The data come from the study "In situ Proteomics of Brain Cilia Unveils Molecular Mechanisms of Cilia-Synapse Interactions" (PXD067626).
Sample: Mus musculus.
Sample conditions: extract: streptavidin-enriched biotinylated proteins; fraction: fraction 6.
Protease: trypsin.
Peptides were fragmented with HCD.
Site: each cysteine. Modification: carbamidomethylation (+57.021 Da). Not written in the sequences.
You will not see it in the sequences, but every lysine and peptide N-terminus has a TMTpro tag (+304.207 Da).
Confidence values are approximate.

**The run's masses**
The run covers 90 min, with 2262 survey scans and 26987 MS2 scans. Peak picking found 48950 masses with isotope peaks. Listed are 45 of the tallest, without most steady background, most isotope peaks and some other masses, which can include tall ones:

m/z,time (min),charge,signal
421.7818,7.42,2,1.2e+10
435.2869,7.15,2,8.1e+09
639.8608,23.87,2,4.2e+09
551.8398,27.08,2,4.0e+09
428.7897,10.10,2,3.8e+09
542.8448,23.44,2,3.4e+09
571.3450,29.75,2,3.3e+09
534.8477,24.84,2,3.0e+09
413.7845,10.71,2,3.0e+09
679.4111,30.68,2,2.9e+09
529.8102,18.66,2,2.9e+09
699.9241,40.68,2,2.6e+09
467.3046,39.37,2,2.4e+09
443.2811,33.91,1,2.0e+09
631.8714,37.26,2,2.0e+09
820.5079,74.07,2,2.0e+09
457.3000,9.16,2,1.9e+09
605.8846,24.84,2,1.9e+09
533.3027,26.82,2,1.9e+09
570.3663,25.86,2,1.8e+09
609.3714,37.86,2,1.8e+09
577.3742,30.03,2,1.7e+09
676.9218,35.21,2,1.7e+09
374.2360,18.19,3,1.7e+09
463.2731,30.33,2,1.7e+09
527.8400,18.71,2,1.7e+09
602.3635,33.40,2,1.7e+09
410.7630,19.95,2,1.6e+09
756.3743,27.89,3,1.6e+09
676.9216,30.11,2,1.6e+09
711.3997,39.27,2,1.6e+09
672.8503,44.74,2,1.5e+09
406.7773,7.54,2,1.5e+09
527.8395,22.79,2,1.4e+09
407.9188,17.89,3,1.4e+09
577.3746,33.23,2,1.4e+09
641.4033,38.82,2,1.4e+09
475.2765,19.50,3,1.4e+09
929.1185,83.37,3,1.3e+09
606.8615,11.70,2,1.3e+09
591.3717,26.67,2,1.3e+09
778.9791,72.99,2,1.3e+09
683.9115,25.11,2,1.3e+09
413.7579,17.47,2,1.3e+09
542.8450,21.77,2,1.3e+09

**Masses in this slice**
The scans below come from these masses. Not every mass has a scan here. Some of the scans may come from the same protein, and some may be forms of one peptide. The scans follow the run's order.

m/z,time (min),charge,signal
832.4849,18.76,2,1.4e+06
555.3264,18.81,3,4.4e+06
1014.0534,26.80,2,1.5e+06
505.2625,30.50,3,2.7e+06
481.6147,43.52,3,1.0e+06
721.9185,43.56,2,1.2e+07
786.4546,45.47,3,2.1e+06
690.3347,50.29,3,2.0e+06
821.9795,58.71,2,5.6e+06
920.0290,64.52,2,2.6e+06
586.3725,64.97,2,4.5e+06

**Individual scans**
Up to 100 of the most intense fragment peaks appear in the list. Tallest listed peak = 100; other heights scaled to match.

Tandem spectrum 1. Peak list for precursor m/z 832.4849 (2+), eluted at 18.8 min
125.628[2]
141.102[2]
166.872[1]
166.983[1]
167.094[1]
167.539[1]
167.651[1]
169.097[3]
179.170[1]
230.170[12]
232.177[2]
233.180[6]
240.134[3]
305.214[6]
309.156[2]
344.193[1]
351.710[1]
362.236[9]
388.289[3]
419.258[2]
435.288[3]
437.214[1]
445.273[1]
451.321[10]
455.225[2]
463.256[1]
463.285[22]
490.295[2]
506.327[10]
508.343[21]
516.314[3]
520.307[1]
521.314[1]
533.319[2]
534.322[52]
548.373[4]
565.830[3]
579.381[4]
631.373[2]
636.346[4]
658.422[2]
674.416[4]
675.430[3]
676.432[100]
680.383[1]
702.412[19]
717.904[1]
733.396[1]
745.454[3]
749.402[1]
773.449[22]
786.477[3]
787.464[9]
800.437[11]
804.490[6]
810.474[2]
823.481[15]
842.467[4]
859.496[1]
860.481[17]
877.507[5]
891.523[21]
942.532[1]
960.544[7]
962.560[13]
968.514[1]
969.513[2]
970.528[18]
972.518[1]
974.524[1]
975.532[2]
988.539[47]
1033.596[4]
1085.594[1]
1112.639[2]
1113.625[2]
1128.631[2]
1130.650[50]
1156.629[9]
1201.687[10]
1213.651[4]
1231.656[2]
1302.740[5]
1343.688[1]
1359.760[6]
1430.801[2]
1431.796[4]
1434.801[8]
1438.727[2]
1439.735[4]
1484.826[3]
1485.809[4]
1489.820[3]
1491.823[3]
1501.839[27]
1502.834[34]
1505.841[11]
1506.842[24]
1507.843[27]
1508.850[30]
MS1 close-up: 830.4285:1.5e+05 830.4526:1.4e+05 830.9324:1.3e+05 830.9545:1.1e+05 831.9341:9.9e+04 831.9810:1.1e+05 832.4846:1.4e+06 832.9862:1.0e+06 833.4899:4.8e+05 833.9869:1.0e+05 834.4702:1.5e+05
Suggested sequence: GTAPAASQPAGK - very strong, 99%
From: Protein bassoon (Bsn, O88737)
Fragment annotation: 451.321 = y1 +K; 508.343 = y2 +G; 579.381 = y3 +A; 676.432 = y4 +P; 804.490 = y5 +Q; 891.523 = y6 +S; 962.560 = y7 +A; 1033.596 = y8 +A; 1130.650 = y9 +P; 565.830 = y9^2; 1201.687 = y10 +A; 1302.740 = y11 +T; 362.236 = b1 +G; 463.285 = b2 +T; 534.322 = b3 +A; 631.373 = b4 +P; 702.412 = b5 +A; 773.449 = b6 +A; 860.481 = b7 +S; 988.539 = b8 +Q; 1085.594 = b9 +P; 1156.629 = b10 +A; 1213.651 = b11 +G; 658.422 = y4-18; 787.464 = y5-17; 1112.639 = y9-18; 1113.625 = y9-17; 445.273 = b2-18; 516.314 = b3-18; 842.467 = b7-18; 970.528 = b8-18; 435.288 = a2; 506.327 = a3; 674.416 = a5; 745.454 = a6; 960.544 = a8; 1128.631 = a10; 823.481 = precursor-18^2; 141.102 = internal AP-28; 169.097 = internal AP; 240.134 = internal APA; 455.225 = internal PAASQ; 305.214 = whole tag

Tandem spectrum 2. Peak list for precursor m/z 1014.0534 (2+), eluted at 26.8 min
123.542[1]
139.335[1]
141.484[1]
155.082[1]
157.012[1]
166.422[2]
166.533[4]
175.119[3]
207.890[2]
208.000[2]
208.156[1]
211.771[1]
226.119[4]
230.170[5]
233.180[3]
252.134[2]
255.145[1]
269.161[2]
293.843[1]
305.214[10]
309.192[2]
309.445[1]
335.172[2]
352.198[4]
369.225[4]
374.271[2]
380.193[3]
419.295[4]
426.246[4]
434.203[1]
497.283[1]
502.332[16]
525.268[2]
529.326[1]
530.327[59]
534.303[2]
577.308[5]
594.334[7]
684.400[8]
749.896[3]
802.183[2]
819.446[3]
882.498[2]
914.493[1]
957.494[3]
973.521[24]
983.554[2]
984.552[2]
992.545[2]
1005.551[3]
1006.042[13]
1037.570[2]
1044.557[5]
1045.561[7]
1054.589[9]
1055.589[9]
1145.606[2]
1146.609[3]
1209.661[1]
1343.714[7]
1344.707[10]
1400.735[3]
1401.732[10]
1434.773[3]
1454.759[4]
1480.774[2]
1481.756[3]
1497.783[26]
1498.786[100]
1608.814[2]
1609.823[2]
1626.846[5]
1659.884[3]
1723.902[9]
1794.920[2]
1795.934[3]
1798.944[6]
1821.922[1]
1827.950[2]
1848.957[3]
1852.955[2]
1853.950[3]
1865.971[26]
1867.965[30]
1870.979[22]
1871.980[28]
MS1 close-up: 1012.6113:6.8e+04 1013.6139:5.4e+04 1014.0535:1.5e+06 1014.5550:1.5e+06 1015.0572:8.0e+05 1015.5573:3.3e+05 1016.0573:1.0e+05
Suggested sequence: PQPGPTTAPGPQPAGPPR - very strong, 99%
From: Protein bassoon (Bsn, O88737)
Fragment annotation: 175.119 = y1 +R; 369.225 = y3 +PP; 426.246 = y4 +G; 497.283 = y5 +A; 594.334 = y6 +P; 819.446 = y8 +PQ; 973.521 = y10 +PG; 1044.557 = y11 +A; 1145.606 = y12 +T; 1343.714 = y14 +PT; 1400.735 = y15 +G; 1497.783 = y16 +P; 530.327 = b2 +PQ; 684.400 = b4 +PG; 882.498 = b6 +PT; 983.554 = b7 +T; 1054.589 = b8 +A; 255.145 = y2-17; 352.198 = y3-17; 577.308 = y6-17; 1480.774 = y16-17; 1608.814 = y17-17; 1037.570 = b8-17; 374.271 = a1; 502.332 = a2; 1005.551 = precursor-17^2; 226.119 = internal APG; 252.134 = internal PGP; 380.193 = internal QPGP; 525.268 = internal PGPTTA; 305.214 = whole tag; 984.552 = b7 13C; 1055.589 = b8 13C; 1146.609 = y12 13C; 1344.707 = y14 13C; 1609.823 = y17-17 13C

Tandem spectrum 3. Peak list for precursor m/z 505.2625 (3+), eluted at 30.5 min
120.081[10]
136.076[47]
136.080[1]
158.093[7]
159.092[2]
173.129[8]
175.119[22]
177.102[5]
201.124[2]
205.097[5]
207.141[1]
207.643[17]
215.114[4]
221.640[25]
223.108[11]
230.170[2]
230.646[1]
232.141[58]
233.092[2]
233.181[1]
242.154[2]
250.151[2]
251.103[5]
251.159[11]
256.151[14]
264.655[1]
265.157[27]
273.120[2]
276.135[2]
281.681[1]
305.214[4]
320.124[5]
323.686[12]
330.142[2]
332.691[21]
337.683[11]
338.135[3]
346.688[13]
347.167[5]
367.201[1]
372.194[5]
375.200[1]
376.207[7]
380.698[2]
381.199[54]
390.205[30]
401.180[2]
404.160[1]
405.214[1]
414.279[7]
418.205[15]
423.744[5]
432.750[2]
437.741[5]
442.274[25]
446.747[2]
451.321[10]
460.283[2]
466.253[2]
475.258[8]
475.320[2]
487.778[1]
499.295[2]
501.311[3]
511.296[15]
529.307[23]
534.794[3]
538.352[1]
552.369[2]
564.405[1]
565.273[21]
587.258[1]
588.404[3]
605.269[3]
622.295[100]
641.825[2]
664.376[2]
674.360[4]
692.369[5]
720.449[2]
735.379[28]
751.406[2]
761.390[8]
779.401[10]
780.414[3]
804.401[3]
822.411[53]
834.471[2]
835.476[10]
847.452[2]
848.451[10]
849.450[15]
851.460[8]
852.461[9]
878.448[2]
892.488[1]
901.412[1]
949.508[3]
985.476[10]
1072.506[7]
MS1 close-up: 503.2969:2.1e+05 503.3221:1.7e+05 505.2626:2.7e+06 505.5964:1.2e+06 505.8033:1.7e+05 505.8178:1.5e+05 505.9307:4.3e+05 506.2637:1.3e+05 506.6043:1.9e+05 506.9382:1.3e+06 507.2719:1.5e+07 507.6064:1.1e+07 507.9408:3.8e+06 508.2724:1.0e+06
Suggested sequence: HSYSLGFADGR - very strong, 99%
From: Protein bassoon (Bsn, O88737)
Fragment annotation: 175.119 = y1 +R; 232.141 = y2 +G; 347.167 = y3 +D; 418.205 = y4 +A; 565.273 = y5 +F; 622.295 = y6 +G; 735.379 = y7 +L; 822.411 = y8 +S; 985.476 = y9 +Y; 1072.506 = y10 +S; 442.274 = b1 +H; 221.640 = b1^2; 529.307 = b2 +S; 265.157 = b2^2; 692.369 = b3 +Y; 346.688 = b3^2; 779.401 = b4 +S; 390.205 = b4^2; 892.488 = b5 +L; 446.747 = b5^2; 949.508 = b6 +G; 475.258 = b6^2; 641.825 = b9^2 +FAD; 158.093 = y1-17; 215.114 = y2-17; 330.142 = y3-17; 401.180 = y4-17; 605.269 = y6-17; 804.401 = y8-18; 511.296 = b2-18; 256.151 = b2-18^2; 674.360 = b3-18; 337.683 = b3-18^2; 761.390 = b4-18; 381.199 = b4-18^2; 437.741 = b5-18^2; 466.253 = b6-18^2; 414.279 = a1; 501.311 = a2; 664.376 = a3; 751.406 = a4; 173.129 = internal SL-28; 177.102 = internal GF-28; 201.124 = internal SL; 205.097 = internal GF; 223.108 = internal SY-28; 233.092 = internal SY-18; 251.103 = internal SY; 276.135 = internal GFA; 320.124 = internal SYS-18; 338.135 = internal SYS; 405.214 = internal SLGF; 120.081 = immonium F; 136.076 = immonium Y; 305.214 = whole tag

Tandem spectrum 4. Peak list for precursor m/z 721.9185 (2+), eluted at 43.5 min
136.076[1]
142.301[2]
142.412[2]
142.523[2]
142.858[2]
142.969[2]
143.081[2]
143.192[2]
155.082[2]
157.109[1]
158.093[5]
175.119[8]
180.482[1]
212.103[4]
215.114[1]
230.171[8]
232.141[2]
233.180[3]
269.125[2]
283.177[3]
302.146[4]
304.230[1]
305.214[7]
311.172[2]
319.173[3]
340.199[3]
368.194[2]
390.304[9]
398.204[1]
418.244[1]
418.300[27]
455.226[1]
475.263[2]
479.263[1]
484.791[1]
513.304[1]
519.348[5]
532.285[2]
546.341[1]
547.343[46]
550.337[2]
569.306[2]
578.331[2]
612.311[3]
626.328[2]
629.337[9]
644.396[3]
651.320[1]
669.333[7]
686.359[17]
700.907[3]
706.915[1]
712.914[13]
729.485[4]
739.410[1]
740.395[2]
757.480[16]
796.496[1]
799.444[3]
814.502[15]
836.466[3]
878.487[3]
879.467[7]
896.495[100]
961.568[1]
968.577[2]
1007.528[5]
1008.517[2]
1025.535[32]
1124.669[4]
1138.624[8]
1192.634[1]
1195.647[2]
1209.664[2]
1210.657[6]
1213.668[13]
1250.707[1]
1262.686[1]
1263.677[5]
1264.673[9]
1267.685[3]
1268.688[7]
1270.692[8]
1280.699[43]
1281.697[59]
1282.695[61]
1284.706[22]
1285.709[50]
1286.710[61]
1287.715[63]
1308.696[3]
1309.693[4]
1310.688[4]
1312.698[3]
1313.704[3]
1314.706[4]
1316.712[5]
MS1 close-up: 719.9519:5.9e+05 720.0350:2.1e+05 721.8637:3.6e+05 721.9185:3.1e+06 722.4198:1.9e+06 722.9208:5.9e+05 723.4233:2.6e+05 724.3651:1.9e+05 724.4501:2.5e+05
Suggested sequence: LEPLGPGGVSGR - very strong, 99%
From: Protein bassoon (Bsn, O88737)
Fragment annotation: 175.119 = y1 +R; 232.141 = y2 +G; 319.173 = y3 +S; 418.244 = y4 +V; 475.263 = y5 +G; 532.285 = y6 +G; 629.337 = y7 +P; 686.359 = y8 +G; 799.444 = y9 +L; 896.495 = y10 +P; 1025.535 = y11 +E; 418.300 = b1 +L; 547.343 = b2 +E; 644.396 = b3 +P; 757.480 = b4 +L; 814.502 = b5 +G; 968.577 = b7 +PG; 1124.669 = b9 +GV; 157.109 = y1-18; 158.093 = y1-17; 215.114 = y2-17; 302.146 = y3-17; 612.311 = y7-17; 669.333 = y8-17; 878.487 = y10-18; 879.467 = y10-17; 1007.528 = y11-18; 1008.517 = y11-17; 796.496 = b5-18; 1250.707 = b11-18; 390.304 = a1; 519.348 = a2; 729.485 = a4; 712.914 = precursor-18^2; 212.103 = internal GPG; 269.125 = internal GPGG; 311.172 = internal PGGV; 398.204 = internal PGGVS; 455.226 = internal PGGVSG; 479.263 = internal PLGPGG; 305.214 = whole tag

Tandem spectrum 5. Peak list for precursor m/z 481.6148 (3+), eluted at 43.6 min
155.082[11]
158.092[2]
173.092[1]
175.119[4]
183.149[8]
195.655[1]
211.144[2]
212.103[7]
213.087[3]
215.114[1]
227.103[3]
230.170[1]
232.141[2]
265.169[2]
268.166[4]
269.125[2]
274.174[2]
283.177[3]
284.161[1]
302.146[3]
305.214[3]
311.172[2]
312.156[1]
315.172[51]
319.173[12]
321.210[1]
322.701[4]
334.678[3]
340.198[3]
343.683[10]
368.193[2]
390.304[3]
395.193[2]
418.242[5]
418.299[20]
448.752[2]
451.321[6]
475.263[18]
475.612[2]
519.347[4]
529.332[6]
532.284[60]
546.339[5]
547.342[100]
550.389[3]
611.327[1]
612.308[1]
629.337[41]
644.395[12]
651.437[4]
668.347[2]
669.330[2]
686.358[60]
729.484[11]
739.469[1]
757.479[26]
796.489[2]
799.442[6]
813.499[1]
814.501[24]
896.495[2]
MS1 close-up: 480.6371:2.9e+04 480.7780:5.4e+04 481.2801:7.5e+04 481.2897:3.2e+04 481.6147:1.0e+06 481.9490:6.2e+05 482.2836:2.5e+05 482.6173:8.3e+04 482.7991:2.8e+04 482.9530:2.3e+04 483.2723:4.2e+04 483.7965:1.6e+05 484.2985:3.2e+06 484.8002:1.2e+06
Same neutral mass as scan 4, at another charge and at about the same time. Shared peaks include scan 4's y3, y4, y5, y6, y7, y8, y9 and y10.
Suggested sequence: LEPLGPGGVSGR - very strong, 99%
From: Protein bassoon (Bsn, O88737)
Fragment annotation: 175.119 = y1 +R; 232.141 = y2 +G; 319.173 = y3 +S; 418.242 = y4 +V; 475.263 = y5 +G; 532.284 = y6 +G; 629.337 = y7 +P; 315.172 = y7^2; 686.358 = y8 +G; 343.683 = y8^2; 799.442 = y9 +L; 896.495 = y10 +P; 448.752 = y10^2; 418.299 = b1 +L; 547.342 = b2 +E; 644.395 = b3 +P; 757.479 = b4 +L; 814.501 = b5 +G; 158.092 = y1-17; 215.114 = y2-17; 302.146 = y3-17; 611.327 = y7-18; 612.308 = y7-17; 668.347 = y8-18; 669.330 = y8-17; 334.678 = y8-18^2; 529.332 = b2-18; 739.469 = b4-18; 796.489 = b5-18; 390.304 = a1; 519.347 = a2; 729.484 = a4; 475.612 = precursor-18^3; 155.082 = internal GP; 183.149 = internal PL-28; 211.144 = internal PL; 212.103 = internal GPG; 227.103 = internal EP; 268.166 = internal PLG; 269.125 = internal GPGG; 311.172 = internal PGGV; 305.214 = whole tag

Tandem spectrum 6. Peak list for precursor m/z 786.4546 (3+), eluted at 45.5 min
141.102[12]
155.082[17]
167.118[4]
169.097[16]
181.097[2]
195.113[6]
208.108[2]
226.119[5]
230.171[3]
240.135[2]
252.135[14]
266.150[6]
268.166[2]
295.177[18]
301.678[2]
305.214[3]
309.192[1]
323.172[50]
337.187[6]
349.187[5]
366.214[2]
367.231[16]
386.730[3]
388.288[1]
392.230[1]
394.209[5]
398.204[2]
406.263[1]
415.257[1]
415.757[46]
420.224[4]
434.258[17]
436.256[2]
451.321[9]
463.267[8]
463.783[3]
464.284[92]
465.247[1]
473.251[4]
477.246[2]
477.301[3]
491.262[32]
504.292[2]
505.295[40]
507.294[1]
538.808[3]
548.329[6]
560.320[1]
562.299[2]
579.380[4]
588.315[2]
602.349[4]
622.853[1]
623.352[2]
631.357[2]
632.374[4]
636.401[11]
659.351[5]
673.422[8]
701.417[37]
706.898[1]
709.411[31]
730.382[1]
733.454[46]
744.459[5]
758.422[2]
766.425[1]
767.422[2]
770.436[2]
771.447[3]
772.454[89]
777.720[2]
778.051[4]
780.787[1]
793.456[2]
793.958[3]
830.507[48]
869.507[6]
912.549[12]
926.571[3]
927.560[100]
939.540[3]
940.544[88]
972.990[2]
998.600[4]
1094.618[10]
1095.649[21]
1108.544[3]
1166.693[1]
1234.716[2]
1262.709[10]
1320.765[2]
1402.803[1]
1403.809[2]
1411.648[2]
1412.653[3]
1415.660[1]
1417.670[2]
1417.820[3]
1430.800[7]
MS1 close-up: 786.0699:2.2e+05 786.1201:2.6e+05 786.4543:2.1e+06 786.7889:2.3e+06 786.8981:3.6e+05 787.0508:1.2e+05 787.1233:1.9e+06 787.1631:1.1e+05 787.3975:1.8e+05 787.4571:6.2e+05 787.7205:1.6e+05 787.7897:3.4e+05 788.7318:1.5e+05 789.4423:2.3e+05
Suggested sequence: EAPVAPAPGPAPAPPPGQK - very strong, 99%
From: Protein bassoon (Bsn, O88737)
Fragment annotation: 451.321 = y1 +K; 579.380 = y2 +Q; 636.401 = y3 +G; 733.454 = y4 +P; 367.231 = y4^2; 830.507 = y5 +P; 415.757 = y5^2; 927.560 = y6 +P; 464.284 = y6^2; 998.600 = y7 +A; 1095.649 = y8 +P; 548.329 = y8^2; 1166.693 = y9 +A; 632.374 = y10^2 +P; 1320.765 = y11 +G; 1417.820 = y12 +P; 709.411 = y12^2; 793.456 = y14^2 +PA; 434.258 = b1 +E; 505.295 = b2 +A; 602.349 = b3 +P; 701.417 = b4 +V; 772.454 = b5 +A; 869.507 = b6 +P; 940.544 = b7 +A; 1094.618 = b9 +PG; 1262.709 = b11 +PA; 1430.800 = b13 +PA; 406.263 = a1; 477.301 = a2; 673.422 = a4; 744.459 = a5; 912.549 = a7; 1234.716 = a11; 1402.803 = a13; 780.787 = precursor-17^3; 141.102 = internal AP-28; 155.082 = internal PG; 167.118 = internal PP-28; 169.097 = internal AP; 195.113 = internal PP; 226.119 = internal APG; 240.135 = internal APA; 252.135 = internal PGP; 266.150 = internal PAP; 268.166 = internal APV; 323.172 = internal PAPG; 337.187 = internal APAP; 349.187 = internal PPPG; 420.224 = internal PAPGP; 436.256 = internal PVAPA; 477.246 = internal PPPGQ; 491.262 = internal PAPGPA; 305.214 = whole tag; 793.958 = y14^2 13C; 1403.809 = a13 13C

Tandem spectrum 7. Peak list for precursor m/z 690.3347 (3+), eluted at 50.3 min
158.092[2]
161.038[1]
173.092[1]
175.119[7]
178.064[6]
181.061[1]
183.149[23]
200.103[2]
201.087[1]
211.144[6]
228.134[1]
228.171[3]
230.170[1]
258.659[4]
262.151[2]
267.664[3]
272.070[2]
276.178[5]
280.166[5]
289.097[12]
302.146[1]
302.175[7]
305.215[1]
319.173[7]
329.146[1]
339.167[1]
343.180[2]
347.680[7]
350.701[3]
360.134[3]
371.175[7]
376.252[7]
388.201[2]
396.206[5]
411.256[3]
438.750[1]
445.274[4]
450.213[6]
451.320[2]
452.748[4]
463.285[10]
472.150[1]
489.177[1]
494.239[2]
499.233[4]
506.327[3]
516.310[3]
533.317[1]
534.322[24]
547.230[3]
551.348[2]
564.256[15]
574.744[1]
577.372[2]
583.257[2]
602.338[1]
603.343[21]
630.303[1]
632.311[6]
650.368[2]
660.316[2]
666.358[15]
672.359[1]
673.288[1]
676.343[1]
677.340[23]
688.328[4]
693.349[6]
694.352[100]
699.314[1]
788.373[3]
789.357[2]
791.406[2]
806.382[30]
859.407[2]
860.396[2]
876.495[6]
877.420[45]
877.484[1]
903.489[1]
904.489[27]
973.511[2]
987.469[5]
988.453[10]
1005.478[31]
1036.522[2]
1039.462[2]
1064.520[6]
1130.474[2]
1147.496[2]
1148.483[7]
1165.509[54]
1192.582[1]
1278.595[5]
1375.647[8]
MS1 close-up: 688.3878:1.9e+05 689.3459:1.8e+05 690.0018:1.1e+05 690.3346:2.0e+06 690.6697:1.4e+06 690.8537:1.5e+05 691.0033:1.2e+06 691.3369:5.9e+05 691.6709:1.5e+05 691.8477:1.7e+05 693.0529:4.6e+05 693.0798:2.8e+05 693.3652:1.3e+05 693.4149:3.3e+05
Suggested sequence: ASACPLCQAELNMGSR - very strong, 99%
From: Protein bassoon (Bsn, O88737)
Fragment annotation: 175.119 = y1 +R; 262.151 = y2 +S; 319.173 = y3 +G; 450.213 = y4 +M; 564.256 = y5 +N; 677.340 = y6 +L; 806.382 = y7 +E; 877.420 = y8 +A; 1005.478 = y9 +Q; 1165.509 = y10 +C; 583.257 = y10^2; 1278.595 = y11 +L; 1375.647 = y12 +P; 688.328 = y12^2; 376.252 = b1 +A; 463.285 = b2 +S; 534.322 = b3 +A; 694.352 = b4 +C; 791.406 = b5 +P; 904.489 = b6 +L; 1064.520 = b7 +C; 1192.582 = b8 +Q; 158.092 = y1-17; 302.146 = y3-17; 547.230 = y5-17; 660.316 = y6-17; 788.373 = y7-18; 789.357 = y7-17; 859.407 = y8-18; 860.396 = y8-17; 987.469 = y9-18; 988.453 = y9-17; 494.239 = y9-18^2; 1147.496 = y10-18; 1148.483 = y10-17; 574.744 = y10-17^2; 445.274 = b2-18; 516.310 = b3-18; 676.343 = b4-18; 506.327 = a3; 666.358 = a4; 876.495 = a6; 1036.522 = a7; 173.092 = internal AE-28; 183.149 = internal PL-28; 200.103 = internal QA; 201.087 = internal AE; 211.144 = internal PL; 228.134 = internal LN; 289.097 = internal CQ; 329.146 = internal QAE; 360.134 = internal CQA; 371.175 = internal CPL; 489.177 = internal CQAE; 499.233 = internal PLCQ; 699.314 = internal PLCQAE; 305.215 = whole tag

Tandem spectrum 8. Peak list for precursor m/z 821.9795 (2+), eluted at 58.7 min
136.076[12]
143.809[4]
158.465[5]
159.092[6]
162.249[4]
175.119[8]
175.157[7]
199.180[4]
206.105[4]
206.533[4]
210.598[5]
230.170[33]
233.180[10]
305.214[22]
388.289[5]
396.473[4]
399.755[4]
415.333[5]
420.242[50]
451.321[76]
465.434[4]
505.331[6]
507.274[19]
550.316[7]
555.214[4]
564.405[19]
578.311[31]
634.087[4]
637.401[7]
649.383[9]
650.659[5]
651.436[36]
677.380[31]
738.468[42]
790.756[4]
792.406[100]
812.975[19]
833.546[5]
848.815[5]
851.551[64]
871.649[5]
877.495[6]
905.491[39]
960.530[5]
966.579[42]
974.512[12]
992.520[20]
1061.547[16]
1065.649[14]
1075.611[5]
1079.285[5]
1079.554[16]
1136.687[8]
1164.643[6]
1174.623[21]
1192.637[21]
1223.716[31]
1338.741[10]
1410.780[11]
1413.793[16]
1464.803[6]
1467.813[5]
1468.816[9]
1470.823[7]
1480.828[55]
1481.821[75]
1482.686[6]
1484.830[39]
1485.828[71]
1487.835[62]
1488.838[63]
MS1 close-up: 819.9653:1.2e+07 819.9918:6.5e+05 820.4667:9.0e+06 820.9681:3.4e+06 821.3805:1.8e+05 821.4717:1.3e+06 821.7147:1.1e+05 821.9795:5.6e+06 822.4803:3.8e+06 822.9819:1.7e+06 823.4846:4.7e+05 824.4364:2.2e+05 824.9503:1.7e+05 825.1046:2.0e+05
Suggested sequence: DSAVDLSSLK - very strong, 99%
From: Protein bassoon (Bsn, O88737)
Fragment annotation: 451.321 = y1 +K; 564.405 = y2 +L; 651.436 = y3 +S; 738.468 = y4 +S; 851.551 = y5 +L; 966.579 = y6 +D; 1065.649 = y7 +V; 1136.687 = y8 +A; 1223.716 = y9 +S; 420.242 = b1 +D; 507.274 = b2 +S; 578.311 = b3 +A; 677.380 = b4 +V; 792.406 = b5 +D; 905.491 = b6 +L; 992.520 = b7 +S; 1079.554 = b8 +S; 1192.637 = b9 +L; 833.546 = y5-18; 974.512 = b7-18; 1061.547 = b8-18; 1174.623 = b9-18; 550.316 = a3; 649.383 = a4; 877.495 = a6; 1164.643 = a9; 812.975 = precursor-18^2; 305.214 = whole tag

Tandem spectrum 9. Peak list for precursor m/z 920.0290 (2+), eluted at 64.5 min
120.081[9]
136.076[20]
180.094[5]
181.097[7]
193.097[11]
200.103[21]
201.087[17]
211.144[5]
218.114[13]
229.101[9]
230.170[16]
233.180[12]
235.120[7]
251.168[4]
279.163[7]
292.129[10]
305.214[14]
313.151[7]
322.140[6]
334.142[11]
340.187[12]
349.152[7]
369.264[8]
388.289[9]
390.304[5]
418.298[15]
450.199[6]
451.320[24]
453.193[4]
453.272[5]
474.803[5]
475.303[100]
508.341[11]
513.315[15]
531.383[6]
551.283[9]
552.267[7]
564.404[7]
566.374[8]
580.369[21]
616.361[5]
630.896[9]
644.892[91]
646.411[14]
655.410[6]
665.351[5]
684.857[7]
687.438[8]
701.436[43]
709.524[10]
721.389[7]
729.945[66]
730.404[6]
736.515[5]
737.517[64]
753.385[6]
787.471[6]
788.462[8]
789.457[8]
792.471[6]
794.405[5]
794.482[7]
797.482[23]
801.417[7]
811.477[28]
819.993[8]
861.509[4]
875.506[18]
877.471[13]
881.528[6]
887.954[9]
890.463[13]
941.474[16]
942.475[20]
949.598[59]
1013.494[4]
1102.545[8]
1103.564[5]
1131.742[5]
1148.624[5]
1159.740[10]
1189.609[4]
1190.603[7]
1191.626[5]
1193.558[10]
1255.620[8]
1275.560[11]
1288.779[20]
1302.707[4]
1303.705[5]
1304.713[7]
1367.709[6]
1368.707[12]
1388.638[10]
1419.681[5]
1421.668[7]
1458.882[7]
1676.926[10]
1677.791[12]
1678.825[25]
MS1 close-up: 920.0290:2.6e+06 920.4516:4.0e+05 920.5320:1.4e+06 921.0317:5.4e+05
Suggested sequence: KPDPLEIGYQA - very strong, 99%
From: Protein bassoon (Bsn, O88737)
Fragment annotation: 218.114 = y2 +QA; 551.283 = y5 +IGY; 890.463 = y8 +PLE; 1102.545 = y10 +PD; 737.517 = b1 +K; 949.598 = b3 +PD; 1159.740 = b5 +PL; 580.369 = b5^2; 1288.779 = b6 +E; 644.892 = b6^2; 701.436 = b7^2 +I; 1458.882 = b8 +G; 729.945 = b8^2; 811.477 = b9^2 +Y; 875.506 = b10^2 +Q; 200.103 = y2-18; 201.087 = y2-17; 709.524 = a1; 1131.742 = a5; 340.187 = internal PLE; 349.152 = internal GYQ; 453.272 = internal PLEI; 552.267 = internal PDPLE; 665.351 = internal PDPLEI; 136.076 = immonium Y; 305.214 = whole tag

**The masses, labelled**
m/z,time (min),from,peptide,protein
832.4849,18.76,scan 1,GTAPAASQPAGK,Bsn
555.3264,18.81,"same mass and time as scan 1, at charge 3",GTAPAASQPAGK,Bsn
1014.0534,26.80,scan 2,PQPGPTTAPGPQPAGPPR,Bsn
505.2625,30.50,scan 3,HSYSLGFADGR,Bsn
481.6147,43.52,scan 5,LEPLGPGGVSGR,Bsn
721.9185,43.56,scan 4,LEPLGPGGVSGR,Bsn
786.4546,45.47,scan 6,EAPVAPAPGPAPAPPPGQK,Bsn
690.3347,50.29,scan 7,ASACPLCQAELNMGSR,Bsn
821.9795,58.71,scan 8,DSAVDLSSLK,Bsn
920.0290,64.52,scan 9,KPDPLEIGYQA,Bsn
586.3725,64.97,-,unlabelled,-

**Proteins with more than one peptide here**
- Scans 1, 2, 3, 4, 5, 6, 7, 8 and 9: 8 peptides of Protein bassoon (Bsn, O88737). These scans cover residues 461-476, 2016-2036, 2325-2343, 2771-2781, 3263-3274 and 3824-3853 of its 3942 residues.